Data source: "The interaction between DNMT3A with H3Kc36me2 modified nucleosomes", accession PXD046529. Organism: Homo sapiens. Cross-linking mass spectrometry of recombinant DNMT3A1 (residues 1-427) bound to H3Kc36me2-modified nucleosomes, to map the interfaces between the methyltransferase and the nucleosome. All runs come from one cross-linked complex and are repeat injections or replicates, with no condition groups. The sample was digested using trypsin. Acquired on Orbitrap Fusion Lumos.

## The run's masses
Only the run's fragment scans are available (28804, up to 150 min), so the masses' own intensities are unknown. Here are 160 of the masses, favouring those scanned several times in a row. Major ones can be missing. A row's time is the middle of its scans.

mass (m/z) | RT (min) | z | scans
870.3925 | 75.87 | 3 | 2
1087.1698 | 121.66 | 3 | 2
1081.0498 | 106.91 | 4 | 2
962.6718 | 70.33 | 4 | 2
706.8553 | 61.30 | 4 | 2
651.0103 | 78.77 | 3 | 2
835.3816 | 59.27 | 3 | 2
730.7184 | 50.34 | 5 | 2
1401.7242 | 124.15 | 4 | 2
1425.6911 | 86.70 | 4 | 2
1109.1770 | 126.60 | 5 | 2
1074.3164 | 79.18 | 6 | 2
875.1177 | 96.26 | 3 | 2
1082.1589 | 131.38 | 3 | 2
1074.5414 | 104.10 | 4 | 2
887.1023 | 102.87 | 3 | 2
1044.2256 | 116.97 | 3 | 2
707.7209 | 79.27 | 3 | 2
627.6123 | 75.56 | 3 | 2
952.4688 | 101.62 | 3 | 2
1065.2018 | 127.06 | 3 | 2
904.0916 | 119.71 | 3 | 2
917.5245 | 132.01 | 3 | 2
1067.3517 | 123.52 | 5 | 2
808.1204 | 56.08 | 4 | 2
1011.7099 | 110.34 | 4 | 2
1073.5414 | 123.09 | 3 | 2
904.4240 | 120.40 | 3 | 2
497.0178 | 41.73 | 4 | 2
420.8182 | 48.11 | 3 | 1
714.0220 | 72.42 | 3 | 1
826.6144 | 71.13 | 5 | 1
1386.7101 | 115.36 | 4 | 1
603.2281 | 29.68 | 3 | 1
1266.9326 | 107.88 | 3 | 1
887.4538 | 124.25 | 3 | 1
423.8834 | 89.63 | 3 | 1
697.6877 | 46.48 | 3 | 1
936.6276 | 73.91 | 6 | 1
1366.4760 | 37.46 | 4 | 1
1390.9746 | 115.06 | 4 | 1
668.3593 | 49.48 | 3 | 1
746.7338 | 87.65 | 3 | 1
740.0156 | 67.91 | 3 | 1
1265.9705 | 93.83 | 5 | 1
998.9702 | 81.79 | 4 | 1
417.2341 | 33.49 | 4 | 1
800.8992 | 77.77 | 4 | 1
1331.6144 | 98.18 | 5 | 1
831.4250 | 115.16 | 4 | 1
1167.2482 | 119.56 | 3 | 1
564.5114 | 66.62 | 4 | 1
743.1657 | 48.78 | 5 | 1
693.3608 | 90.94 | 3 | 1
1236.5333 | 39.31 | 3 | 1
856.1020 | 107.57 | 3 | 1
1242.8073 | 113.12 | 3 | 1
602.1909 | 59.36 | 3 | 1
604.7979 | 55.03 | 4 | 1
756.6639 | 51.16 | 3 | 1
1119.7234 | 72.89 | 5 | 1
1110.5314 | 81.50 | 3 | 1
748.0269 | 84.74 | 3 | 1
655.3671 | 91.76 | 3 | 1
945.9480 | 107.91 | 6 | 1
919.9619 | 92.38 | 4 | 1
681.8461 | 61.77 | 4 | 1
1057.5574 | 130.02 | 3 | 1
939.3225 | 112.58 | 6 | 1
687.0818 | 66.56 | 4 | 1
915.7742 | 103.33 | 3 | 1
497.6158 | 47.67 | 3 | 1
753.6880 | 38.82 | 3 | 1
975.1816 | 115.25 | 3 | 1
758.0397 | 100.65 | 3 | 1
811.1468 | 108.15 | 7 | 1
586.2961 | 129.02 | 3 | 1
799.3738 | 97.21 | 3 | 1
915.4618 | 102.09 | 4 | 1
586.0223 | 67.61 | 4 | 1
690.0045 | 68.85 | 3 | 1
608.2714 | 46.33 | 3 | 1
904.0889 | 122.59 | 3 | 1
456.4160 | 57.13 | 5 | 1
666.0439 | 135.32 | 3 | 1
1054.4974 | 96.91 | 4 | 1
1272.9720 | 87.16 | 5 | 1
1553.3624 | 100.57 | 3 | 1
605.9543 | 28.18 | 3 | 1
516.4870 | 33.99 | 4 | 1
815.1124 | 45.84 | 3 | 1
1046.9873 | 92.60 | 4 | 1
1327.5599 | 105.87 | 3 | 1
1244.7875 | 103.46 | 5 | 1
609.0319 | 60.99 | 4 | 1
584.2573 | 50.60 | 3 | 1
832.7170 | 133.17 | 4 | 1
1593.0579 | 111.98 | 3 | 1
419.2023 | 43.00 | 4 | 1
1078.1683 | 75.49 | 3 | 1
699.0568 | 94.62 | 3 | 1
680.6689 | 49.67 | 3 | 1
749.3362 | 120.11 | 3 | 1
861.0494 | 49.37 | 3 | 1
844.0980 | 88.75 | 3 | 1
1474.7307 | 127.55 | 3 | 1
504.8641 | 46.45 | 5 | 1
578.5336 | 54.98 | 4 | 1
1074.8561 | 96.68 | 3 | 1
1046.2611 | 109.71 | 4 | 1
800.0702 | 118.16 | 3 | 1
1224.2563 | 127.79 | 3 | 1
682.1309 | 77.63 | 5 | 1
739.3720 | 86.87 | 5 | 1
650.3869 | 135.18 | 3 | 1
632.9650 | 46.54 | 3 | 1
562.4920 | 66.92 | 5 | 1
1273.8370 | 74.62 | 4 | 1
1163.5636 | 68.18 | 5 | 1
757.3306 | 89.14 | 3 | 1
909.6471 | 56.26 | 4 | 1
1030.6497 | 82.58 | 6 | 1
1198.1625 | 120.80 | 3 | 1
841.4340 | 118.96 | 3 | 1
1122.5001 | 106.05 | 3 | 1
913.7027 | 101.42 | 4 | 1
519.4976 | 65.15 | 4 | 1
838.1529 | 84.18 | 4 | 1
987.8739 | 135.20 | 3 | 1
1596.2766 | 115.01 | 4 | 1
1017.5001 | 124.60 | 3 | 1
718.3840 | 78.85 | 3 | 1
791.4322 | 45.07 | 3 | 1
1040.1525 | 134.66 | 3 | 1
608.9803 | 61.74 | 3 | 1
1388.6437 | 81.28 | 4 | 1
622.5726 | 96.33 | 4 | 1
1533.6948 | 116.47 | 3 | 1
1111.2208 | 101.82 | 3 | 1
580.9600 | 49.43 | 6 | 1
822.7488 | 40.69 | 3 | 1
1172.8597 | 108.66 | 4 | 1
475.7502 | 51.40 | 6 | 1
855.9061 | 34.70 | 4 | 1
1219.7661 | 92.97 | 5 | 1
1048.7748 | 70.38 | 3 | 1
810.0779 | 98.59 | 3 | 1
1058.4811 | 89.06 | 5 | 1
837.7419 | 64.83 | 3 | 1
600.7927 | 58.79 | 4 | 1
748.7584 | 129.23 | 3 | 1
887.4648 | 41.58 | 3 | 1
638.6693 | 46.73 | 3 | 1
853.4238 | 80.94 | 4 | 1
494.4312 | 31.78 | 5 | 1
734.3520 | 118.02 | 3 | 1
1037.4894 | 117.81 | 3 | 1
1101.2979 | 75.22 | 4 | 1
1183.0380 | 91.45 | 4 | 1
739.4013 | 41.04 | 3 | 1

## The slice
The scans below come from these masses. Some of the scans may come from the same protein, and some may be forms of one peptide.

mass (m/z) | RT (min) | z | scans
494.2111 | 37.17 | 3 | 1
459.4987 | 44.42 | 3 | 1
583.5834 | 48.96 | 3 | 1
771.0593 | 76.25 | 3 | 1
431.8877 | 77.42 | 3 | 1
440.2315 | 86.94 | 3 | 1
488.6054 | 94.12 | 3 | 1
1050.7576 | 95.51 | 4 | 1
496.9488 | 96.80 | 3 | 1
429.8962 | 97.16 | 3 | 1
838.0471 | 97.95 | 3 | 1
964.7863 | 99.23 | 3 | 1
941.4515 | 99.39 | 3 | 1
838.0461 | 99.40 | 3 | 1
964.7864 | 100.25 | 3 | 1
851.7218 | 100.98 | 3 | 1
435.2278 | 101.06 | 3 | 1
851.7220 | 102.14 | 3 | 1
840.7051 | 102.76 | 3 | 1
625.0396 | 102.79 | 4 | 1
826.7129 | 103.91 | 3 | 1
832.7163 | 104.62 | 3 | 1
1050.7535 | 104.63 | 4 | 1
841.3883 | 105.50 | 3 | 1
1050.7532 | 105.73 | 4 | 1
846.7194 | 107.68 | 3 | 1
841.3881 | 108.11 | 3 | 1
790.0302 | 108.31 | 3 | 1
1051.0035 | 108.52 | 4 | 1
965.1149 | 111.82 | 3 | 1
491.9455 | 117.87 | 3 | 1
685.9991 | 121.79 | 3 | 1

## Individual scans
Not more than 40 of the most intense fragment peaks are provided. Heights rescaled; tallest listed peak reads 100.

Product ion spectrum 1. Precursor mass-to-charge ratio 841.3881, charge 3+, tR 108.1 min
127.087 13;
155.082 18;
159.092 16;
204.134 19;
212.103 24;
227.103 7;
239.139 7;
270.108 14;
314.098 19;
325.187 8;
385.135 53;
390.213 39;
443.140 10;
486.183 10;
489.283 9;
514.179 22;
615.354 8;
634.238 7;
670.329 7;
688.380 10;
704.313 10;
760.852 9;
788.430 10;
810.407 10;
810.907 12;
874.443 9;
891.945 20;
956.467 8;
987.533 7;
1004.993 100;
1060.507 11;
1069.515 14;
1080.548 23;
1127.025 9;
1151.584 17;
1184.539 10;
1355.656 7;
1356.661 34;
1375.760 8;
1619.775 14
Putative peptide: [+26.0157]-AGDDEPEYEDGRGFGIGELVWGK
Certainty: high, 85%
Other contenders: another sequence or form (very low, 15%)
Peak labels: a2+ 127.087 | b2+ 155.082 | imm. W 159.092 | y2+ 204.134 | EP internal 227.103 | b3+ 270.108 | b4+ 385.135 | y3+ 390.213 | a5+ 486.183 | y4+ 489.283 | b5+ 514.179 | PEYED internal 634.238 | y13++ 688.380 | y7+ 788.430 | y15++ 810.407 | y15++ M+1 810.907 | y16++ 891.945 | y17++ 956.467 | y18++ 1004.993 | y19-H2O++ 1060.507 | y19++ 1069.515 | y20++ 1127.025 | y21++ 1184.539 | y13+ 1375.760

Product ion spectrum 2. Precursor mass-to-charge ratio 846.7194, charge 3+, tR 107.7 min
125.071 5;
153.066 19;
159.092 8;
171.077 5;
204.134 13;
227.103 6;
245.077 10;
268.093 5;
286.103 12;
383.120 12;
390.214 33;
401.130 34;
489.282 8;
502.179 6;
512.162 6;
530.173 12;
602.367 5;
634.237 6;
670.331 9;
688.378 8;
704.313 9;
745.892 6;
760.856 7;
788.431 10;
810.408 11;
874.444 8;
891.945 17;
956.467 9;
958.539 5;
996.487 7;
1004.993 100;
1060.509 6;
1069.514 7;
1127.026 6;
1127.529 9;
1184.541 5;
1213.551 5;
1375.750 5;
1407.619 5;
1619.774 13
Relative to scan 1, the neutral mass is about 15.99 Da heavier. Recurring here: that scan's y13++, y15++, y16++, y17++, y18++, y19++, y20++ and y21++. Moved by the same mass: scan 1's b2+ to 171.077, b3+ to 286.103, b4+ to 401.130, b5+ to 530.173.
Putative peptide: [+42.0106]-AGDDEPEYEDGRGFGIGELVWGK
Certainty: moderate, 75%
Other contenders: another sequence or form (very low, 25%)
Peak labels: b2-H2O+ 153.066 | imm. W 159.092 | b2+ 171.077 | y2+ 204.134 | EP internal 227.103 | DE internal 245.077 | b3-H2O+ 268.093 | b3+ 286.103 | b4-H2O+ 383.120 | y3+ 390.214 | b4+ 401.130 | y4+ 489.282 | a5+ 502.179 | b5-H2O+ 512.162 | b5+ 530.173 | y5+ 602.367 | PEYED internal 634.237 | y13++ 688.378 | y14++ 745.892 | y7+ 788.431 | y15++ 810.408 | y16++ 891.945 | y17++ 956.467 | y9+ 958.539 | y18-NH3++ 996.487 | y18++ 1004.993 | y19-H2O++ 1060.509 | y19++ 1069.514 | y20++ 1127.026 | y20++ M+1 1127.529 | y21++ 1184.541 | y13+ 1375.750

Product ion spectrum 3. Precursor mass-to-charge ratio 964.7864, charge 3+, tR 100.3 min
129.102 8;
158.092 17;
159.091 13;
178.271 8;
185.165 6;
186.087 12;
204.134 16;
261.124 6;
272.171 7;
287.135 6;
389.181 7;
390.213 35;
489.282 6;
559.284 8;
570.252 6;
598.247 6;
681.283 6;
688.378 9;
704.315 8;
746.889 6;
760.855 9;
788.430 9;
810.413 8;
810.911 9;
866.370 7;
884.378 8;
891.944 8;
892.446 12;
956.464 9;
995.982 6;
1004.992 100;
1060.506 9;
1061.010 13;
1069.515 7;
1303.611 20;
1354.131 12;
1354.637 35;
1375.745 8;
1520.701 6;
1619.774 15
Putative peptide: NATKAGDDE[-18.0106]PEYEDGRGFGIGELVWGK
Certainty: very low, 15%
Other contenders: NATKAGD[-18.0106]DEPEYEDGRGFGIGELVWGK (very low, 10%); NATKAGDD[-18.0106]EPEYEDGRGFGIGELVWGK (very low, 10%); another sequence or form (moderate, 65%)
Localization is not certain.
Peak labels (first sequence): y1-H2O+ 129.102 | a2+ 158.092 | imm. W 159.091 | b2+ 186.087 | y2+ 204.134 | b3+ 287.135 | y3+ 390.213 | y4+ 489.282 | y13++ 688.378 | y7+ 788.430 | y15++ 810.413 | y15++ M+1 810.911 | b9-H2O+ 866.370 | b9+ 884.378 | y16++ 891.944 | y16++ M+1 892.446 | y17++ 956.464 | y18-H2O++ 995.982 | y18++ 1004.992 | y19++ 1060.506 | y19++ M+1 1061.010 | y24++ 1303.611 | y25++ 1354.131 | y25++ M+1 1354.637 | y13+ 1375.745

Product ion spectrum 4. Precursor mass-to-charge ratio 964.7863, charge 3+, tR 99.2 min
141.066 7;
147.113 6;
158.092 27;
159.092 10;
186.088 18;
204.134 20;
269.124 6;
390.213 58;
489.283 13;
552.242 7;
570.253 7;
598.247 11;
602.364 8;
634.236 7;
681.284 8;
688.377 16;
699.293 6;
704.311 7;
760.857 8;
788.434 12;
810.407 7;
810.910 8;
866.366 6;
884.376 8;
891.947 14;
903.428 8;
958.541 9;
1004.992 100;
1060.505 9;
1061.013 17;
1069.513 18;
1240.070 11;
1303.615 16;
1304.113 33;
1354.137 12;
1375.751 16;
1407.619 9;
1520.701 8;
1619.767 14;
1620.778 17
Putative peptide: NATKAGD[-18.0106]DEPEYEDGRGFGIGELVWGK
Certainty: very low, 30%
Other contenders: NATKAGDD[-18.0106]EPEYEDGRGFGIGELVWGK (very low, 30%); NATKAGDDE[-18.0106]PEYEDGRGFGIGELVWGK (very low, 20%); another sequence or form (very low, 20%)
Localization is not certain.
Peak labels (first sequence): y1+ 147.113 | a2+ 158.092 | imm. W 159.092 | b2+ 186.088 | y2+ 204.134 | b3-H2O+ 269.124 | y3+ 390.213 | y4+ 489.283 | y5+ 602.364 | PEYED internal 634.236 | y13++ 688.377 | y7+ 788.434 | y15++ 810.407 | y15++ M+1 810.910 | b9-H2O+ 866.366 | b9+ 884.376 | y16++ 891.947 | y9+ 958.541 | y18++ 1004.992 | y19-H2O++ 1060.505 | y19-H2O++ M+1 1061.013 | y19++ 1069.513 | y24++ 1303.615 | y24++ M+1 1304.113 | y25++ 1354.137 | y13+ 1375.751

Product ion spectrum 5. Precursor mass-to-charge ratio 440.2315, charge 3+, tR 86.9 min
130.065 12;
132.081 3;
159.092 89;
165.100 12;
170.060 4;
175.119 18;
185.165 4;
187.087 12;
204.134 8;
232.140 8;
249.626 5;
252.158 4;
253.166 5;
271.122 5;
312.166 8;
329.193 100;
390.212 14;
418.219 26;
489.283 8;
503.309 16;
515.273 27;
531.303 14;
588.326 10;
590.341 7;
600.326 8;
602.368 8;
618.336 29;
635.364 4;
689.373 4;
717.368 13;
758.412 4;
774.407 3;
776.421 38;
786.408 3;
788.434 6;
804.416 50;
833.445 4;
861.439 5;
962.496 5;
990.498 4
Putative peptide: [+57.0215]-LRGFSWWPGR
Certainty: very low, 35%
Other contenders: another sequence or form (moderate, 65%)
Peak labels: imm. W 159.092 | y3++ 165.100 | y1+ 175.119 | y2+ 232.140 | y4-NH3++ 249.626 | y3-NH3+ 312.166 | y3+ 329.193 | a4+ 503.309 | y4+ 515.273 | b4+ 531.303 | a5+ 590.341 | b5-H2O+ 600.326 | b5+ 618.336 | a6+ 776.421 | b6-H2O+ 786.408 | b6+ 804.416 | a7+ 962.496 | b7+ 990.498

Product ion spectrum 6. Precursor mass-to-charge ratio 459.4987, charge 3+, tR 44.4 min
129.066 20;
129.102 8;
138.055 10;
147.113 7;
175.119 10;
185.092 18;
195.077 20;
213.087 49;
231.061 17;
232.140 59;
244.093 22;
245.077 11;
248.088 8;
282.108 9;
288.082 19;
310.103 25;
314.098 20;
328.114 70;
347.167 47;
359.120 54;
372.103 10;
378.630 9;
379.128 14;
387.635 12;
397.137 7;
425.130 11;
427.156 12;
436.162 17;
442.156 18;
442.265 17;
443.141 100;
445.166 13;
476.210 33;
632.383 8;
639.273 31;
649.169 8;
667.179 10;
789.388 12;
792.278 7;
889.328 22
Putative peptide: no confident match

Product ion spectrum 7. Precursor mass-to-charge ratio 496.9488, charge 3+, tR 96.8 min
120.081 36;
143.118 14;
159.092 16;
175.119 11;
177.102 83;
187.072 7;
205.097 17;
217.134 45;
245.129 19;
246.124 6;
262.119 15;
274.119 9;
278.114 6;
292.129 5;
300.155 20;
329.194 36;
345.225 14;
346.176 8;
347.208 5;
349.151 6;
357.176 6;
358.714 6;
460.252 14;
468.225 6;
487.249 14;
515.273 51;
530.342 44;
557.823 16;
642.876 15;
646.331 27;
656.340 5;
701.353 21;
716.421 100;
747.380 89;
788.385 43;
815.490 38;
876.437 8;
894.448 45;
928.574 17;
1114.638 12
Putative peptide: GFGIGELVWGK[+57.0215]LR
Certainty: low, 45%
Other contenders: another sequence or form (low, 55%)
Peak labels: imm. F 120.081 | imm. W 159.092 | y1+ 175.119 | a2+ 177.102 | GE internal 187.072 | b2+ 205.097 | b3+ 262.119 | IGE internal 300.155 | GIGE internal 357.176 | y5++ 358.714 | y4+ 530.342 | y9++ 557.823 | y11++ 642.876 | b7-H2O+ 656.340 | y5+ 716.421 | y6+ 815.490 | y7+ 928.574 | y9+ 1114.638

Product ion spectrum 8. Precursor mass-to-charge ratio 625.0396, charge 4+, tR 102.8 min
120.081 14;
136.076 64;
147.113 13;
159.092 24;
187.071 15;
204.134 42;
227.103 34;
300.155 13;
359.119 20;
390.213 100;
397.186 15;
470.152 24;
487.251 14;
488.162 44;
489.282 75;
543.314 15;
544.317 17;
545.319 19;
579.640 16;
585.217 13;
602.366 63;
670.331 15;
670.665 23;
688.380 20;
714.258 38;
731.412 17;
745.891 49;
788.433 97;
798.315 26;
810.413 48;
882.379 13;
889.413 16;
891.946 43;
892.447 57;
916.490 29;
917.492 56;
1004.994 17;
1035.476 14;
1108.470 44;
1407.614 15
Putative peptide: AGDDEPEYEDGRGFGIGELVWGK as its M+1 isotope
Certainty: very high, 99%
Peak labels: imm. F 120.081 | imm. Y 136.076 | y1+ 147.113 | imm. W 159.092 | GE internal 187.071 | y2+ 204.134 | EP internal 227.103 | IGE internal 300.155 | b4+ 359.119 | y3+ 390.213 | b5-H2O+ 470.152 | b5+ 488.162 | y4+ 489.282 | b6+ 585.217 | y5+ 602.366 | y18+++ 670.331 | y18+++ M+1 670.665 | y13++ 688.380 | b7+ 714.258 | y6+ 731.412 | y14++ 745.891 | y7+ 788.433 | b15++ 798.315 | y15++ 810.413 | y16++ 891.946 | y16++ M+1 892.447 | y18++ 1004.994

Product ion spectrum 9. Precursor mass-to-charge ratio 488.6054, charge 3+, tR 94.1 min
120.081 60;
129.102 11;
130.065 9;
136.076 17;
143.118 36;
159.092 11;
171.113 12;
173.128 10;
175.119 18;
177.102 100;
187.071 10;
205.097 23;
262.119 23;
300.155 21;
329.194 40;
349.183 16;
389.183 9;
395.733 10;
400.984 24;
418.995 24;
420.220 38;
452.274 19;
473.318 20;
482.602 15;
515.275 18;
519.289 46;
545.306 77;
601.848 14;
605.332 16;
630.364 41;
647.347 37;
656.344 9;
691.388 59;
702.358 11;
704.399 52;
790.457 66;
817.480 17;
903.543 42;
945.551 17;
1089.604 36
Putative peptide: GFGIGELVW[+31.9898]GKLR
Certainty: high, 90%
Peak labels: imm. F 120.081 | GI-CO internal 143.118 | imm. W 159.092 | GI internal 171.113 | y1+ 175.119 | a2+ 177.102 | GE internal 187.071 | b2+ 205.097 | b3+ 262.119 | IGE internal 300.155 | y6++ 395.733 | y7++ 452.274 | y4+ 473.318 | parent-H2O+++ 482.602 | y9++ 545.306 | y10++ 601.848 | y11++ 630.364 | b7-H2O+ 656.344 | y5+ 691.388 | y6+ 790.457 | y7+ 903.543 | y9+ 1089.604

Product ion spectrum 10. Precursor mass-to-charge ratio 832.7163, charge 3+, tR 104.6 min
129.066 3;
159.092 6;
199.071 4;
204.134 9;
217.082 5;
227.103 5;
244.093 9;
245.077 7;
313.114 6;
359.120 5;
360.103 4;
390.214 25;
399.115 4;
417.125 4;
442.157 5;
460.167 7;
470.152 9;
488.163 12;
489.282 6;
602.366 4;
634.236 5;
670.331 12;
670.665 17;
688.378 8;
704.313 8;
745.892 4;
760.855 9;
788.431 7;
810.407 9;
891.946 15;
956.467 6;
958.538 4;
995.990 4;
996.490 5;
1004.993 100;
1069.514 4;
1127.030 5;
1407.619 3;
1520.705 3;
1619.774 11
Relative to scan 1, the neutral mass is about 26.02 Da lighter. Recurring here: scan 1's y7+, y13++, y15++, y16++, y17++, y18++, y19++ and y20++. Moved by the same mass: scan 1's b2+ to 129.066, b3+ to 244.093, b4+ to 359.120, b5+ to 488.163.
Putative peptide: AGDDEPEYEDGRGFGIGELVWGK
Certainty: very high, 99%
Peak labels: b2+ 129.066 | imm. W 159.092 | y2+ 204.134 | DE-CO internal 217.082 | EP internal 227.103 | b3+ 244.093 | DE internal 245.077 | b4+ 359.120 | DDE internal 360.103 | y3+ 390.214 | GDDE internal 417.125 | a5+ 460.167 | b5-H2O+ 470.152 | b5+ 488.163 | y4+ 489.282 | y5+ 602.366 | PEYED internal 634.236 | y13++ 688.378 | y14++ 745.892 | y7+ 788.431 | y15++ 810.407 | y16++ 891.946 | y17++ 956.467 | y9+ 958.538 | y18-H2O++ 995.990 | y18-H2O++ M+1 996.490 | y18++ 1004.993 | y19++ 1069.514 | y20++ 1127.030

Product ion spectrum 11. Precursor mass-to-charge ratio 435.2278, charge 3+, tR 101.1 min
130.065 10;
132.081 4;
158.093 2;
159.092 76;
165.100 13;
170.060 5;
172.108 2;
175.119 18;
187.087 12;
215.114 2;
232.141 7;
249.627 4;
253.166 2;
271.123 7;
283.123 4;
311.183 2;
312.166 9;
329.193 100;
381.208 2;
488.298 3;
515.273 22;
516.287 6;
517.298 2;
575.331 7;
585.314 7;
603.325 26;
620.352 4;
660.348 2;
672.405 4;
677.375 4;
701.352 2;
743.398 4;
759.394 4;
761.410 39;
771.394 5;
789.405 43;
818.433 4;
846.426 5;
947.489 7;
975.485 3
Putative peptide: [+42.0106]-LRGFSWWPGR
Certainty: low, 55%
Other contenders: another sequence or form (low, 45%)
Peak labels: y1-NH3+ 158.093 | imm. W 159.092 | y3++ 165.100 | y1+ 175.119 | y2-NH3+ 215.114 | y2+ 232.141 | y4-NH3++ 249.627 | y3-H2O+ 311.183 | y3-NH3+ 312.166 | y3+ 329.193 | y4+ 515.273 | a5+ 575.331 | b5-H2O+ 585.314 | b5+ 603.325 | y5+ 701.352 | a6+ 761.410 | b6-H2O+ 771.394 | b6+ 789.405 | a7+ 947.489 | b7+ 975.485

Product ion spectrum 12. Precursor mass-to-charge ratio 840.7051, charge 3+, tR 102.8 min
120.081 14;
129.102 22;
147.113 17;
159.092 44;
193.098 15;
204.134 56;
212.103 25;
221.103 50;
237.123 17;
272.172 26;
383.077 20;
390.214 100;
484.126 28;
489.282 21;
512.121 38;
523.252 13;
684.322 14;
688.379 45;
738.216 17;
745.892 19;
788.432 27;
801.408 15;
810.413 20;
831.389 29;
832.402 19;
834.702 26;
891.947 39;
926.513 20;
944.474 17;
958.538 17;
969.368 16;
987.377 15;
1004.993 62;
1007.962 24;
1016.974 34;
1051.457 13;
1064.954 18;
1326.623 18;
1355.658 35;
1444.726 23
Against scan 10, the neutral mass is about 23.97 Da heavier. Recurring here: scan 10's y4+, y7+, y9+, y13++, y14++, y15++, y16++ and y18++. Shifted by that mass: scan 10's b4+ to 383.077, b5+ to 512.121.
Putative peptide: AGDDEPEYEDGRGFGIGELVWGK with an aluminium ion in place of three protons (+23.958 Da) (unlocalised)
Certainty: high, 90%
Peak labels: imm. F 120.081 | y1-H2O+ 129.102 | y1+ 147.113 | imm. W 159.092 | y2+ 204.134 | b4+ 383.077 | y3+ 390.214 | a5+ 484.126 | y4+ 489.282 | b5+ 512.121 | y13++ 688.379 | b7+ 738.216 | y14++ 745.892 | y7+ 788.432 | y15-H2O++ 801.408 | y15++ 810.413 | parent-H2O+++ 834.702 | y16++ 891.947 | y9+ 958.538 | y18++ 1004.993

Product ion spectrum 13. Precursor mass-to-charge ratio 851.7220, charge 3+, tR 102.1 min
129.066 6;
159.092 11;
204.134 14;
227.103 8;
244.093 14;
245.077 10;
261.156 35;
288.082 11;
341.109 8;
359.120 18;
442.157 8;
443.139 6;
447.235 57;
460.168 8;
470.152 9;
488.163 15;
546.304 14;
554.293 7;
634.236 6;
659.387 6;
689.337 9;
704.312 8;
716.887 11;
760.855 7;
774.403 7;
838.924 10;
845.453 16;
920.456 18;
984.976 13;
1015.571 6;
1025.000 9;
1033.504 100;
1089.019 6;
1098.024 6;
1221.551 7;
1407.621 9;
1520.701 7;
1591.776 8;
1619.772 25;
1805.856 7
Putative peptide: no confident match

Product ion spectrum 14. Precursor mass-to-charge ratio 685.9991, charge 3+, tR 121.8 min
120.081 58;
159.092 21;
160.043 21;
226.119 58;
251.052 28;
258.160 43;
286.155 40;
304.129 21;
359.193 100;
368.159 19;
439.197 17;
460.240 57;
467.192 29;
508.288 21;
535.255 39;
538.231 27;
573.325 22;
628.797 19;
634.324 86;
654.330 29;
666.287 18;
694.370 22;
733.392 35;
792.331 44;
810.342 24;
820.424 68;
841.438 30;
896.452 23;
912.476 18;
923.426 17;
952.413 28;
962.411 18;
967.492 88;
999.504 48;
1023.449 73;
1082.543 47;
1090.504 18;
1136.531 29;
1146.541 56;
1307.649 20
Putative peptide: WVMWFGD[-18.0106]GKFSVVC[+57.0215]VEK
Certainty: very low, 25%
Other contenders: another sequence or form (moderate, 75%)
Peak labels: imm. F 120.081 | imm. W 159.092 | a2+ 258.160 | b2+ 286.155 | y4+ 535.255 | y5+ 634.324 | y6+ 733.392 | y7+ 820.424 | y8+ 967.492

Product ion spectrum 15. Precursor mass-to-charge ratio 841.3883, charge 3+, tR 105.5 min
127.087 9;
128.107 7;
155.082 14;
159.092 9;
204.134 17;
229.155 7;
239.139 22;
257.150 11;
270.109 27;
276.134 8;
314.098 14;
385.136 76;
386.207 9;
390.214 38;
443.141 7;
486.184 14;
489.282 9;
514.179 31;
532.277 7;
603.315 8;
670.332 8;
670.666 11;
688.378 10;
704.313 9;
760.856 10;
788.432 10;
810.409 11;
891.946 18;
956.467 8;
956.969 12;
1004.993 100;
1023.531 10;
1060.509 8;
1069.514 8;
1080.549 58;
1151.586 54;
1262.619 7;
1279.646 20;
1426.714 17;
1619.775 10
Same precursor as scan 1, but 3 min earlier. The peaks in common include scan 1's y4+, y7+, y13++, y15++, y16++, y17++, y18++ and y19++.
Putative peptide: [+26.0157]-AGDDEPEYEDGRGFGIGELVWGK
Certainty: high, 90%
Peak labels: a2+ 127.087 | b2+ 155.082 | imm. W 159.092 | y2+ 204.134 | b3+ 270.109 | b4+ 385.136 | y7-NH3++ 386.207 | y3+ 390.214 | a5+ 486.184 | y4+ 489.282 | b5+ 514.179 | y13++ 688.378 | y7+ 788.432 | y15++ 810.409 | y16++ 891.946 | y17++ 956.467 | y17++ M+1 956.969 | y18++ 1004.993 | y19-H2O++ 1060.509 | y19++ 1069.514

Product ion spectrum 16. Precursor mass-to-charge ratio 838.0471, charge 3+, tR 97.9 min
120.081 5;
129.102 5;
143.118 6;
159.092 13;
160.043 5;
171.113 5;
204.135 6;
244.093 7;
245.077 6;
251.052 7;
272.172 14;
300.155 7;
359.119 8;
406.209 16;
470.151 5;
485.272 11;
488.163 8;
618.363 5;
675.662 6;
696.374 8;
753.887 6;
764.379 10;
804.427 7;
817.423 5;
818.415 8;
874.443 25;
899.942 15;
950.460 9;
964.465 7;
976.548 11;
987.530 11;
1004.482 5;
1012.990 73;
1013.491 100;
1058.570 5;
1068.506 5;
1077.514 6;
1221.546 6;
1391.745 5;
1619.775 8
Compared with scan 10, this peptide measures about 15.99 Da heavier. Recurring here: that scan's b3+, b4+, b5+ and y2+. Moved by the same mass, divided by the ion's charge: that scan's y3+ to 406.209, y5+ to 618.363, y7+ to 804.427, y13++ to 696.374, y14++ to 753.887.
Putative peptide: AGDDEPEYEDGRGFGIGELVW[+15.9949]GK
Certainty: high, 90%
Peak labels: imm. F 120.081 | y1-H2O+ 129.102 | GI-CO internal 143.118 | imm. W 159.092 | GI internal 171.113 | y2+ 204.135 | b3+ 244.093 | DE internal 245.077 | IGE internal 300.155 | b4+ 359.119 | y3+ 406.209 | b5-H2O+ 470.151 | b5+ 488.163 | y5+ 618.363 | y13++ 696.374 | y14++ 753.887 | y7+ 804.427 | y15++ 818.415 | y16++ 899.942 | y17++ 964.465 | y18-NH3++ 1004.482 | y18++ 1012.990 | y18++ M+1 1013.491 | y19-H2O++ 1068.506 | y19++ 1077.514 | y13+ 1391.745

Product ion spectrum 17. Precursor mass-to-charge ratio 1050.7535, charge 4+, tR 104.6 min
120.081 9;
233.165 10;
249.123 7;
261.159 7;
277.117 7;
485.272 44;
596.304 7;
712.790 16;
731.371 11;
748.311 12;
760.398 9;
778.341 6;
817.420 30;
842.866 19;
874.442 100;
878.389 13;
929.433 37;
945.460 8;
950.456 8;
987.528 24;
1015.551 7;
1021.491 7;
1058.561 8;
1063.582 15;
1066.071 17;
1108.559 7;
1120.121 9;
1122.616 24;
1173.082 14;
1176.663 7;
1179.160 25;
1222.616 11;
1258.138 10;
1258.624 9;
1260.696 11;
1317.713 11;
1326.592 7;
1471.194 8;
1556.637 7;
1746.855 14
Putative peptide: [+42.0106]-WVMWFGDGKFSVVC[+57.0215]VEKLMPLSSFC[+57.0215]SAFHQATYNK as its M+1 isotope
Certainty: low, 40%
Other contenders: WVMWFGDGK[+42.0106]FSVVC[+57.0215]VEKLMPLSSFC[+57.0215]SAFHQATYNK as its M+1 isotope (very low, 10%); WVMWFGDGKFSVVC[+57.0215]VEK[+42.0106]LMPLSSFC[+57.0215]SAFHQATYNK as its M+1 isotope (very low, 10%); another sequence or form (low, 40%)
Localization is not certain.
Peak labels (first sequence): imm. F 120.081 | y2+ 261.159 | y5+ 596.304 | y16++ 929.433 | y11+ 1326.592

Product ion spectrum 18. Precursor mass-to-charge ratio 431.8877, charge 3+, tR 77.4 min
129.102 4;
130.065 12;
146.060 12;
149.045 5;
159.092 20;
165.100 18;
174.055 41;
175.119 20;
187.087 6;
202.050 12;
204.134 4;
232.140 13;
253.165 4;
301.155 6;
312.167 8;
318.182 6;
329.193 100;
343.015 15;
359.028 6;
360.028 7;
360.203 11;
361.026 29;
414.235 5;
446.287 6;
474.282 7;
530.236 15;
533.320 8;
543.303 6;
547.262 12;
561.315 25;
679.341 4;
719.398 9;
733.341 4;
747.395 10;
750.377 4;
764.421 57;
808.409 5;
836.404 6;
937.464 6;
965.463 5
Putative peptide: LRGFSWW[+31.9898]PGR
Certainty: high, 90%
Peak labels: imm. W 159.092 | y3++ 165.100 | y1+ 175.119 | y2+ 232.140 | b2-NH3+ 253.165 | y3-NH3+ 312.167 | y3+ 329.193 | a4+ 446.287 | b4+ 474.282 | y4-NH3+ 530.236 | a5+ 533.320 | b5-H2O+ 543.303 | y4+ 547.262 | b5+ 561.315 | a6+ 719.398 | y5+ 733.341 | b6+ 747.395 | a7+ 937.464 | b7+ 965.463

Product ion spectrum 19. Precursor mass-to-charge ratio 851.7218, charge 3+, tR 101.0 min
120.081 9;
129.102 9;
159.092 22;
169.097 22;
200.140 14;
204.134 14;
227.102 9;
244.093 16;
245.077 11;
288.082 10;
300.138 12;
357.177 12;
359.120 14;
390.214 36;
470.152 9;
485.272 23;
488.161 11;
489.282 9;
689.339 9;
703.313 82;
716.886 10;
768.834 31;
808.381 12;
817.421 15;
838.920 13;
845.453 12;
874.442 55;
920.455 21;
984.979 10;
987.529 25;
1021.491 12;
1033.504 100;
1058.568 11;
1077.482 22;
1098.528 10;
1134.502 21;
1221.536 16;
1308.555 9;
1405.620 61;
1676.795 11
Against scan 10, the neutral mass is about 57.02 Da heavier. The peaks in common include that scan's b3+, b4+, b5+, y2+, y3+ and y4+. Shifted by that mass, divided by the ion's charge: that scan's y7+ to 845.453, y13++ to 716.886, y15++ to 838.920, y16++ to 920.455, y17++ to 984.979.
Putative peptide: AGDDEPEYEDGRGFGIGE[+57.0215]LVWGK
Certainty: moderate, 70%
Other contenders: another sequence or form (very low, 30%)
Peak labels: imm. F 120.081 | y1-H2O+ 129.102 | imm. W 159.092 | y2+ 204.134 | b3+ 244.093 | GDD internal 288.082 | IGE[+57.0215] internal 357.177 | b4+ 359.120 | y3+ 390.214 | b5-H2O+ 470.152 | b5+ 488.161 | y4+ 489.282 | y13++ 716.886 | y15++ 838.920 | y7+ 845.453 | y16++ 920.455 | y17++ 984.979 | y18++ 1033.504

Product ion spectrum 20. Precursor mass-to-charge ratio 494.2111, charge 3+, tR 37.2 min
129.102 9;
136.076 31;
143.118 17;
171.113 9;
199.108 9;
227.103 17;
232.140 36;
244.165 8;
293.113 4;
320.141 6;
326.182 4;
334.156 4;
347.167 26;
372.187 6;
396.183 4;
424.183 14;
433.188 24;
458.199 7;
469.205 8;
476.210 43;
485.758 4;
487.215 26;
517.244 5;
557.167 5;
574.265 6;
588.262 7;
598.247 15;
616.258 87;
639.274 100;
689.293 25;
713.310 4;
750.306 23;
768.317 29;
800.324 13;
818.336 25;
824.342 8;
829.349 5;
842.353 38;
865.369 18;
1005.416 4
Putative peptide: KAGDDEPEYEDGR
Certainty: very high, 99%
Peak labels: imm. Y 136.076 | EP-CO internal 199.108 | EP internal 227.103 | y2+ 232.140 | EY internal 293.113 | y5++ 320.141 | y3+ 347.167 | b4+ 372.187 | y7-H2O++ 424.183 | y7++ 433.188 | y4-H2O+ 458.199 | b5-H2O+ 469.205 | y4+ 476.210 | b5+ 487.215 | a6+ 588.262 | b6-H2O+ 598.247 | b6+ 616.258 | y5+ 639.274 | b7+ 713.310 | y6-H2O+ 750.306 | y6+ 768.317 | b8-H2O+ 824.342 | b8+ 842.353 | y7+ 865.369 | b9+ 1005.416

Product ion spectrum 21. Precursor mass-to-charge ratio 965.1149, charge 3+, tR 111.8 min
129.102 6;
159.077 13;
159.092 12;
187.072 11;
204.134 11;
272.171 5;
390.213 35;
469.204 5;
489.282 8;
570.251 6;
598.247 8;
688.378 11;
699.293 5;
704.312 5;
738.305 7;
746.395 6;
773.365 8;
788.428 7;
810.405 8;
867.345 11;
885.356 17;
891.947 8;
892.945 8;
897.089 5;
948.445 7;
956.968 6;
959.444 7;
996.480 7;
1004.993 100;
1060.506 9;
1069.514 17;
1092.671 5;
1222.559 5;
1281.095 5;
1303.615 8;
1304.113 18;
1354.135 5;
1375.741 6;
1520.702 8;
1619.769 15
Putative peptide: not identified

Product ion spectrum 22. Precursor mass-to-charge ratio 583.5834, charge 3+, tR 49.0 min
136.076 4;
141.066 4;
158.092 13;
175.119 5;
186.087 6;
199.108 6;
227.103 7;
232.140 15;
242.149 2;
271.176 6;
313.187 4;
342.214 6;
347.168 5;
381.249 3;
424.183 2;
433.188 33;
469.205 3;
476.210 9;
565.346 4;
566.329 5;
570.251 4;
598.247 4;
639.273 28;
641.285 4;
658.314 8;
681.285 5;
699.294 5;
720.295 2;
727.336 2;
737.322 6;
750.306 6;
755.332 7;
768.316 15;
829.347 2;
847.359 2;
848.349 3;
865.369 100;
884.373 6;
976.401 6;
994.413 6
Relative to scan 20, the neutral mass is about 268.12 Da heavier. Shared peaks include scan 20's y2+, y3+, y4+, y5+, y6+, y7+ and y7++. Shifted by that mass: that scan's b5+ to 755.332 (b8+ here), b6+ to 884.373 (b9+ here).
Putative peptide: NATKAGDD[-18.0106]EPEYEDGR
Certainty: high, 85%
Other contenders: another sequence or form (very low, 15%)
Peak labels: imm. Y 136.076 | a2+ 158.092 | y1+ 175.119 | b2+ 186.087 | EP-CO internal 199.108 | EP internal 227.103 | y2+ 232.140 | y3+ 347.168 | y7-H2O++ 424.183 | y7++ 433.188 | y4+ 476.210 | y5+ 639.273 | b7-NH3+ 641.285 | b7+ 658.314 | a8+ 727.336 | b8-H2O+ 737.322 | y6-H2O+ 750.306 | b8+ 755.332 | y6+ 768.316 | y7-H2O+ 847.359 | y7-NH3+ 848.349 | y7+ 865.369 | b9+ 884.373 | y8-H2O+ 976.401 | y8+ 994.413

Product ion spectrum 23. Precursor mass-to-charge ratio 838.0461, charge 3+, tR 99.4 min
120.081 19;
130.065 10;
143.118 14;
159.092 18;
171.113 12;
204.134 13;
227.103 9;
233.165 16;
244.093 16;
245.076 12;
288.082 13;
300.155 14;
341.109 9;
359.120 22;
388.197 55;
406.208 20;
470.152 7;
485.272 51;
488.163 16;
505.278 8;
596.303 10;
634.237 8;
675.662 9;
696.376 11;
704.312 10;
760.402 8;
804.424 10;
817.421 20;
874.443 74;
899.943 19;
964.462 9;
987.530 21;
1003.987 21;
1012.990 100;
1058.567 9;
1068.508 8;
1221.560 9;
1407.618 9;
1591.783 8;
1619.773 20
Putative peptide: AGDDEPEYEDGRGFGIGELVW[+15.9949]GK
Certainty: low, 40%
Other contenders: another sequence or form (low, 60%)
Peak labels: imm. F 120.081 | GI-CO internal 143.118 | imm. W 159.092 | GI internal 171.113 | y2+ 204.134 | EP internal 227.103 | b3+ 244.093 | DE internal 245.076 | GDD internal 288.082 | IGE internal 300.155 | b4-H2O+ 341.109 | b4+ 359.120 | y3-H2O+ 388.197 | y3+ 406.208 | b5-H2O+ 470.152 | b5+ 488.163 | y4+ 505.278 | PEYED internal 634.237 | y13++ 696.376 | y7+ 804.424 | y16++ 899.943 | y17++ 964.462 | y18-H2O++ 1003.987 | y18++ 1012.990 | y19-H2O++ 1068.508

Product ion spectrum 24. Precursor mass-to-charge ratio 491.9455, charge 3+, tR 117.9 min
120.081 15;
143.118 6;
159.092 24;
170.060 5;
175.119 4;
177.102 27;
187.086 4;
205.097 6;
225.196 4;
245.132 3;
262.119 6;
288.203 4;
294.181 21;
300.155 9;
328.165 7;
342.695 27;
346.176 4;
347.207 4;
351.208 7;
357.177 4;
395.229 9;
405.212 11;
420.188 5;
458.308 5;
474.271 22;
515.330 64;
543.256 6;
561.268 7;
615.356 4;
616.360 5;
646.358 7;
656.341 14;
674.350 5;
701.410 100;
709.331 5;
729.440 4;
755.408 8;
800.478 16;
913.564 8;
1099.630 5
Relative to scan 9, this peptide measures about 10.02 Da heavier. Shared peaks include scan 9's b2+, b3+ and y1+. Moved by the same mass: scan 9's y5+ to 701.410, y6+ to 800.478, y7+ to 913.564, y9+ to 1099.630.
Putative peptide: GFGIGELVWGK[+42.0106]LR
Certainty: high, 90%
Peak labels: imm. F 120.081 | imm. K(ac) 143.118 | imm. W 159.092 | y1+ 175.119 | a2+ 177.102 | b2-H2O+ 187.086 | b2+ 205.097 | b3+ 262.119 | y2+ 288.203 | IGE internal 300.155 | y5-NH3++ 342.695 | y5++ 351.208 | GIGE internal 357.177 | y3+ 458.308 | y4+ 515.330 | b6-H2O+ 543.256 | b6+ 561.268 | a7+ 646.358 | b7-H2O+ 656.341 | b7+ 674.350 | y5+ 701.410 | b8-H2O+ 755.408 | y6+ 800.478 | y7+ 913.564 | y9+ 1099.630

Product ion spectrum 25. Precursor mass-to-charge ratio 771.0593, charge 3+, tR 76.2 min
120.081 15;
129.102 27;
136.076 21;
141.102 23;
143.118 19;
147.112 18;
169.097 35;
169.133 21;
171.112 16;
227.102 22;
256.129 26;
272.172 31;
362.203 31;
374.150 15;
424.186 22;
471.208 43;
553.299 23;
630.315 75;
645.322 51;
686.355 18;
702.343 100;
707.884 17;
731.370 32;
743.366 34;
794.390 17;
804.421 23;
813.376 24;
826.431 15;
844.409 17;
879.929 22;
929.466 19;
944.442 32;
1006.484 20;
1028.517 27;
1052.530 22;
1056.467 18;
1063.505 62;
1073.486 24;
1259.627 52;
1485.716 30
Putative peptide: PASPTVATTPEPVGSDAGDKNATK
Certainty: high, 90%
Peak labels: y1-H2O+ 129.102 | a2+ 141.102 | VA-CO internal 143.118 | y1+ 147.112 | b2+ 169.097 | VA internal 171.112 | PE internal 227.102 | b3+ 256.129 | b6+ 553.299 | y13++ 630.315 | y15++ 743.366 | y8+ 804.421 | b9+ 826.431 | y17++ 844.409 | y18++ 879.929 | y19++ 929.466 | y10+ 1006.484 | y21++ 1028.517 | b11+ 1052.530 | y11+ 1063.505 | y13+ 1259.627 | y15+ 1485.716

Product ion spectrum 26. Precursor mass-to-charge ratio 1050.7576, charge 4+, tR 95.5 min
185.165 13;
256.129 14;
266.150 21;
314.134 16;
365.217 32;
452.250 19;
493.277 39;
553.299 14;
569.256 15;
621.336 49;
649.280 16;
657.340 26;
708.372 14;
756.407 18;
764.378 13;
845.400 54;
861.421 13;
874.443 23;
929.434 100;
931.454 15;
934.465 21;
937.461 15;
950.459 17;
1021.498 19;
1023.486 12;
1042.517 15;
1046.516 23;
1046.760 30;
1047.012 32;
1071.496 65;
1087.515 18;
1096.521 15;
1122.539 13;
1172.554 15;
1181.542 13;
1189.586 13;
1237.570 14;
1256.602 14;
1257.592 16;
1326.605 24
Putative peptide: [+42.0106]-WVMWFGDGKFSVVC[+57.0215]VEKLMPLSSFC[+57.0215]SAFHQATYNK as its M+1 isotope
Certainty: very low, 30%
Other contenders: WVMWFGDGK[+42.0106]FSVVC[+57.0215]VEKLMPLSSFC[+57.0215]SAFHQATYNK as its M+1 isotope (very low, 20%); WVMWFGDGKFSVVC[+57.0215]VEK[+42.0106]LMPLSSFC[+57.0215]SAFHQATYNK as its M+1 isotope (very low, 10%); another sequence or form (low, 40%)
Localization is not certain.
Peak labels (first sequence): y7+ 861.421 | y16++ 929.434 | y11+ 1326.605

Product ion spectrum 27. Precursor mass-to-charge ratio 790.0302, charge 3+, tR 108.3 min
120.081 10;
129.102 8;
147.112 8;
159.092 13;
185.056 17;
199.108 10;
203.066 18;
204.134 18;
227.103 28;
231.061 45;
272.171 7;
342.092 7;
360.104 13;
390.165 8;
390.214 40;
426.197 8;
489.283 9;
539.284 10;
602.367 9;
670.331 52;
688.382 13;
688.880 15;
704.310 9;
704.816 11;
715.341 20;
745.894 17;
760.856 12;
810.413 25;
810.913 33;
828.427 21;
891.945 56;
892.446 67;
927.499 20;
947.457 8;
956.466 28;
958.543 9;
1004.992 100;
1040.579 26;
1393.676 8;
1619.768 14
Against scan 10, this peptide measures about 128.06 Da lighter. The peaks in common include scan 10's y5+, y9+, y13++, y14++, y15++, y16++, y17++ and y18++. Moved by the same mass: scan 10's b4+ to 231.061 (b2+ here), b5+ to 360.104 (b3+ here).
Putative peptide: DDEPEYEDGRGFGIGELVWGK
Certainty: very high, 99%
Peak labels: imm. F 120.081 | y1-H2O+ 129.102 | y1+ 147.112 | imm. W 159.092 | EP-CO internal 199.108 | a2+ 203.066 | y2+ 204.134 | EP internal 227.103 | b2+ 231.061 | b3-H2O+ 342.092 | b3+ 360.104 | PEY internal 390.165 | y3+ 390.214 | y4+ 489.283 | y5+ 602.367 | y18+++ 670.331 | y13++ 688.382 | y13++ M+1 688.880 | y14++ 745.894 | y15++ 810.413 | y15++ M+1 810.913 | y16++ 891.945 | y16++ M+1 892.446 | y17-H2O++ 947.457 | y17++ 956.466 | y9+ 958.543 | y18++ 1004.992

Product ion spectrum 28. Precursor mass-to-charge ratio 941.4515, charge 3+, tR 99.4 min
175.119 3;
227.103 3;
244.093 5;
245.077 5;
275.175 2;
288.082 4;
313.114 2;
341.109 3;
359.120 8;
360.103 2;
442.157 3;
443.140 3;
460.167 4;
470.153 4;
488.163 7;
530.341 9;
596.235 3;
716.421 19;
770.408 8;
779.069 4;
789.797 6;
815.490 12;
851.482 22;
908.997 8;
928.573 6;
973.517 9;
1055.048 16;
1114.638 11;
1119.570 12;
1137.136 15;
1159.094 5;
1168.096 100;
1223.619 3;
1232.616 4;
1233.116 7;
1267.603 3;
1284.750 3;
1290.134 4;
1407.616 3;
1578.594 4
Relative to scan 10, this peptide measures about 326.21 Da heavier. Shared peaks include that scan's b3+, b4+ and b5+. Moved by the same mass: that scan's y2+ to 530.341 (y4+ here), y3+ to 716.421 (y5+ here), y4+ to 815.490 (y6+ here), y5+ to 928.573 (y7+ here), y7+ to 1114.638 (y9+ here).
Putative peptide: AGDDEPEYEDGRGFGIGELVWGK[+57.0215]LR
Certainty: moderate, 70%
Other contenders: another sequence or form (very low, 30%)
Peak labels: y1+ 175.119 | EP internal 227.103 | b3+ 244.093 | DE internal 245.077 | GDD internal 288.082 | b4-H2O+ 341.109 | b4+ 359.120 | DDE internal 360.103 | a5+ 460.167 | b5-H2O+ 470.153 | b5+ 488.163 | y4+ 530.341 | y5+ 716.421 | b15-NH3++ 789.797 | y6+ 815.490 | y15++ 851.482 | y16++ 908.997 | y7+ 928.573 | y17++ 973.517 | y18++ 1055.048 | y9+ 1114.638 | y19++ 1119.570 | y20-H2O++ 1159.094 | y20++ 1168.096 | y21-H2O++ 1223.619 | y21++ 1232.616 | y21++ M+1 1233.116 | y11+ 1284.750 | y22++ 1290.134 | b15-NH3+ 1578.594

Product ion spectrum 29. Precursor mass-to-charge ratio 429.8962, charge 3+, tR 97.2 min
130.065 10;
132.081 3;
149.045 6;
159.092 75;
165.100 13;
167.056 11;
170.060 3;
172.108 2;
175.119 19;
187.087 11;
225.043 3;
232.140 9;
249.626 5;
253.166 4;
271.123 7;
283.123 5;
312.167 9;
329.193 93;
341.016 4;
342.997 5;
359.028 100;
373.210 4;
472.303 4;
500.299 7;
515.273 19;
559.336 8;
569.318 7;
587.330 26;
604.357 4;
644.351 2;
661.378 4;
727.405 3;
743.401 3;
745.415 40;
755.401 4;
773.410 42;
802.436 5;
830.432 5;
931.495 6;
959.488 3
Putative peptide: [+26.0157]-LRGFSWWPGR
Certainty: very low, 35%
Other contenders: another sequence or form (moderate, 65%)
Peak labels: imm. W 159.092 | y3++ 165.100 | y1+ 175.119 | y2+ 232.140 | y4-NH3++ 249.626 | y3-NH3+ 312.167 | y3+ 329.193 | a4+ 472.303 | b4+ 500.299 | y4+ 515.273 | a5+ 559.336 | b5-H2O+ 569.318 | b5+ 587.330 | a6+ 745.415 | b6-H2O+ 755.401 | b6+ 773.410 | a7+ 931.495 | b7+ 959.488

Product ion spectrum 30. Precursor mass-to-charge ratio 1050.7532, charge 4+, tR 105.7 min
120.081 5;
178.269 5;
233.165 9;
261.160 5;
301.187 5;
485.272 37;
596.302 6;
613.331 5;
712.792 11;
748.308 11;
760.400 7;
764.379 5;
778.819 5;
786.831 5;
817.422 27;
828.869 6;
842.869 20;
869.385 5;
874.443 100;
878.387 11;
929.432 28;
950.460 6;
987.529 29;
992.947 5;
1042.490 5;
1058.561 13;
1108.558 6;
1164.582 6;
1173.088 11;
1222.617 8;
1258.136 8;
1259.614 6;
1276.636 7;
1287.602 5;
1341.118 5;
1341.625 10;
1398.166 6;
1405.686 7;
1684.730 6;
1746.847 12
Putative peptide: [+42.0106]-WVMWFGDGKFSVVC[+57.0215]VEKLMPLSSFC[+57.0215]SAFHQATYNK as its M+1 isotope
Certainty: very low, 30%
Other contenders: WVMWFGDGKFSVVC[+57.0215]VEK[+42.0106]LMPLSSFC[+57.0215]SAFHQATYNK as its M+1 isotope (very low, 10%); WVMWFGDGK[+42.0106]FSVVC[+57.0215]VEKLMPLSSFC[+57.0215]SAFHQATYNK as its M+1 isotope (very low, 5%); another sequence or form (low, 55%)
Localization is not certain.
Peak labels (first sequence): imm. F 120.081 | y2+ 261.160 | y5+ 596.302 | y16++ 929.432 | y18-H2O++ 1042.490 | b21++ 1276.636

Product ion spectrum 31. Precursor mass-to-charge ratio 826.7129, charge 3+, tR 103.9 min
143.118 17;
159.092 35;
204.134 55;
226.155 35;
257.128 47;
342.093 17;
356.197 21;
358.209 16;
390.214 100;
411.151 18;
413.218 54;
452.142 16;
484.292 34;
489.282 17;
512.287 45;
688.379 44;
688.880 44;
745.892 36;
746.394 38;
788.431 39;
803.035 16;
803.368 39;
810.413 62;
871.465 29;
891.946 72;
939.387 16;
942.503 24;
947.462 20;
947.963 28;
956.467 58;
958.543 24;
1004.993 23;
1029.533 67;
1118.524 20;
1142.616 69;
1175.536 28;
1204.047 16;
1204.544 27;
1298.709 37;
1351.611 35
Compared with scan 10, the neutral mass is about 18.01 Da lighter. Shared peaks include scan 10's y7+, y9+, y13++, y14++, y15++, y16++, y17++ and y18++.
Putative peptide: AGDDE[-18.0106]PEYEDGRGFGIGELVWGK
Certainty: low, 50%
Other contenders: AGDD[-18.0106]EPEYEDGRGFGIGELVWGK (very low, 20%); AGD[-18.0106]DEPEYEDGRGFGIGELVWGK (very low, 20%)
Localization is not certain.
Peak labels (first sequence): imm. W 159.092 | y2+ 204.134 | DDE[-18.0106] internal 342.093 | y3+ 390.214 | b5-H2O+ 452.142 | y4+ 489.282 | y13++ 688.379 | y13++ M+1 688.880 | y14++ 745.892 | y14++ M+1 746.394 | y7+ 788.431 | y22+++ 803.035 | y22+++ M+1 803.368 | y15++ 810.413 | y16++ 891.946 | y17-H2O++ 947.462 | y17-H2O++ M+1 947.963 | y17++ 956.467 | y9+ 958.543 | y18++ 1004.993 | y21++ 1175.536 | y22++ 1204.047 | y22++ M+1 1204.544

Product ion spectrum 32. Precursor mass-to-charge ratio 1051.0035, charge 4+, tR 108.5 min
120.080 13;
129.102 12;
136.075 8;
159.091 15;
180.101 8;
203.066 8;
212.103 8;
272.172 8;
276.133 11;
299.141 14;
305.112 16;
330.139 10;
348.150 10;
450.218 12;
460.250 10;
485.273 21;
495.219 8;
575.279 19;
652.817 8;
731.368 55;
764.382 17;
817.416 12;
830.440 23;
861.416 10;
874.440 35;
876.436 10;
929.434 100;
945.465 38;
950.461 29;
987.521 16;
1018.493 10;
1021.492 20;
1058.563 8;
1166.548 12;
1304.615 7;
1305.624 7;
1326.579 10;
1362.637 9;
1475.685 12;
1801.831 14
Putative peptide: [+42.0106]-WVMWFGDGKFSVVC[+57.0215]VEKLMPLSSFC[+57.0215]SAFHQATYNK as its M+2 isotope
Certainty: very low, 30%
Other contenders: WVMWFGDGK[+42.0106]FSVVC[+57.0215]VEKLMPLSSFC[+57.0215]SAFHQATYNK as its M+2 isotope (very low, 15%); LFPVC[+57.0215]HDSDESDTAKAVEVQNKPM[+15.9949]IEWALGGFQPSGPK (very low, 15%); WVMWFGDGKFSVVC[+57.0215]VEK[+42.0106]LMPLSSFC[+57.0215]SAFHQATYNK as its M+2 isotope (very low, 15%); another sequence or form (very low, 25%)
Peak labels (first sequence): imm. F 120.080 | y1-H2O+ 129.102 | imm. Y 136.075 | imm. W 159.091 | y10-NH3++ 575.279 | y7+ 861.416 | y16++ 929.434 | y10+ 1166.548 | y11+ 1326.579

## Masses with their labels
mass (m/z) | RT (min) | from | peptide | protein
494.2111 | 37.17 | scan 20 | KAGDDEPEYEDGR | DNMT3A
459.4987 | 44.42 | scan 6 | unlabelled | -
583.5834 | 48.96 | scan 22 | NATKAGDD[-18.0106]EPEYEDGR | DNMT3A
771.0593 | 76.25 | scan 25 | PASPTVATTPEPVGSDAGDKNATK | DNMT3A
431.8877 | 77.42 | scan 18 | LRGFSWW[+31.9898]PGR | DNMT3A
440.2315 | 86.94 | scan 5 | [+57.0215]-LRGFSWWPGR (only a guess) | DNMT3A, if the peptide is right
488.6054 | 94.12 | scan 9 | GFGIGELVW[+31.9898]GKLR | DNMT3A
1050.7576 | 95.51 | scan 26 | [+42.0106]-WVMWFGDGKFSVVC[+57.0215]VEKLMPLSSFC[+57.0215]SAFHQATYNK as its M+1 isotope (only a guess) | DNMT3A, if the peptide is right
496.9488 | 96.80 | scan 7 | GFGIGELVWGK[+57.0215]LR (only a guess) | DNMT3A, if the peptide is right
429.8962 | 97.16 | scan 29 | [+26.0157]-LRGFSWWPGR (only a guess) | DNMT3A, if the peptide is right
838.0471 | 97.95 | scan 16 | AGDDEPEYEDGRGFGIGELVW[+15.9949]GK | DNMT3A
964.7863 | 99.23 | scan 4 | NATKAGD[-18.0106]DEPEYEDGRGFGIGELVWGK (only a guess) | DNMT3A, if the peptide is right
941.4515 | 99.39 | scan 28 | AGDDEPEYEDGRGFGIGELVWGK[+57.0215]LR (uncertain) | DNMT3A, if the peptide is right
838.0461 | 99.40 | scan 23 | AGDDEPEYEDGRGFGIGELVW[+15.9949]GK (only a guess) | DNMT3A, if the peptide is right
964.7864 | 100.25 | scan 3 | NATKAGDDE[-18.0106]PEYEDGRGFGIGELVWGK (only a guess) | DNMT3A, if the peptide is right
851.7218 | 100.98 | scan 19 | AGDDEPEYEDGRGFGIGE[+57.0215]LVWGK (uncertain) | DNMT3A, if the peptide is right
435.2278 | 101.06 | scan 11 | [+42.0106]-LRGFSWWPGR (uncertain) | DNMT3A, if the peptide is right
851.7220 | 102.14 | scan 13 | unlabelled | -
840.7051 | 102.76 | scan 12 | AGDDEPEYEDGRGFGIGELVWGK + an aluminium ion in place of three protons (+23.958 Da) (site open) | DNMT3A
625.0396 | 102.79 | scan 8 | AGDDEPEYEDGRGFGIGELVWGK as its M+1 isotope | DNMT3A
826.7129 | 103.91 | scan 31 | AGDDE[-18.0106]PEYEDGRGFGIGELVWGK (site uncertain) | DNMT3A
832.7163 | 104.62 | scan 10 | AGDDEPEYEDGRGFGIGELVWGK | DNMT3A
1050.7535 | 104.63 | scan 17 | [+42.0106]-WVMWFGDGKFSVVC[+57.0215]VEKLMPLSSFC[+57.0215]SAFHQATYNK as its M+1 isotope (only a guess) | DNMT3A, if the peptide is right
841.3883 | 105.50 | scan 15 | [+26.0157]-AGDDEPEYEDGRGFGIGELVWGK | DNMT3A
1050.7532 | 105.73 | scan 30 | [+42.0106]-WVMWFGDGKFSVVC[+57.0215]VEKLMPLSSFC[+57.0215]SAFHQATYNK as its M+1 isotope (only a guess) | DNMT3A, if the peptide is right
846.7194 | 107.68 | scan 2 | [+42.0106]-AGDDEPEYEDGRGFGIGELVWGK (uncertain) | DNMT3A, if the peptide is right
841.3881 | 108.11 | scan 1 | [+26.0157]-AGDDEPEYEDGRGFGIGELVWGK | DNMT3A
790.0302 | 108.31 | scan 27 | DDEPEYEDGRGFGIGELVWGK | DNMT3A
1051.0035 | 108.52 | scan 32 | [+42.0106]-WVMWFGDGKFSVVC[+57.0215]VEKLMPLSSFC[+57.0215]SAFHQATYNK as its M+2 isotope (only a guess) | DNMT3A, if the peptide is right
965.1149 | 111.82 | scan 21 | unlabelled | -
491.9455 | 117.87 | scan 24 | GFGIGELVWGK[+42.0106]LR | DNMT3A
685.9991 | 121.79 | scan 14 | WVMWFGD[-18.0106]GKFSVVC[+57.0215]VEK (only a guess) | DNMT3A, if the peptide is right

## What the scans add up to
- Scans 1, 8, 9, 10, 12, 15, 16, 18, 20, 22, 24, 25, 27 and 31: 7 peptides of DNA (cytosine-5)-methyltransferase 3A (DNMT3A, Q9Y6K1). These scans cover residues 253-309 of its 912 residues. Scans 2, 3, 4, 5, 7, 11, 14, 17, 19, 23, 26, 28, 29, 30 and 32 may belong here too.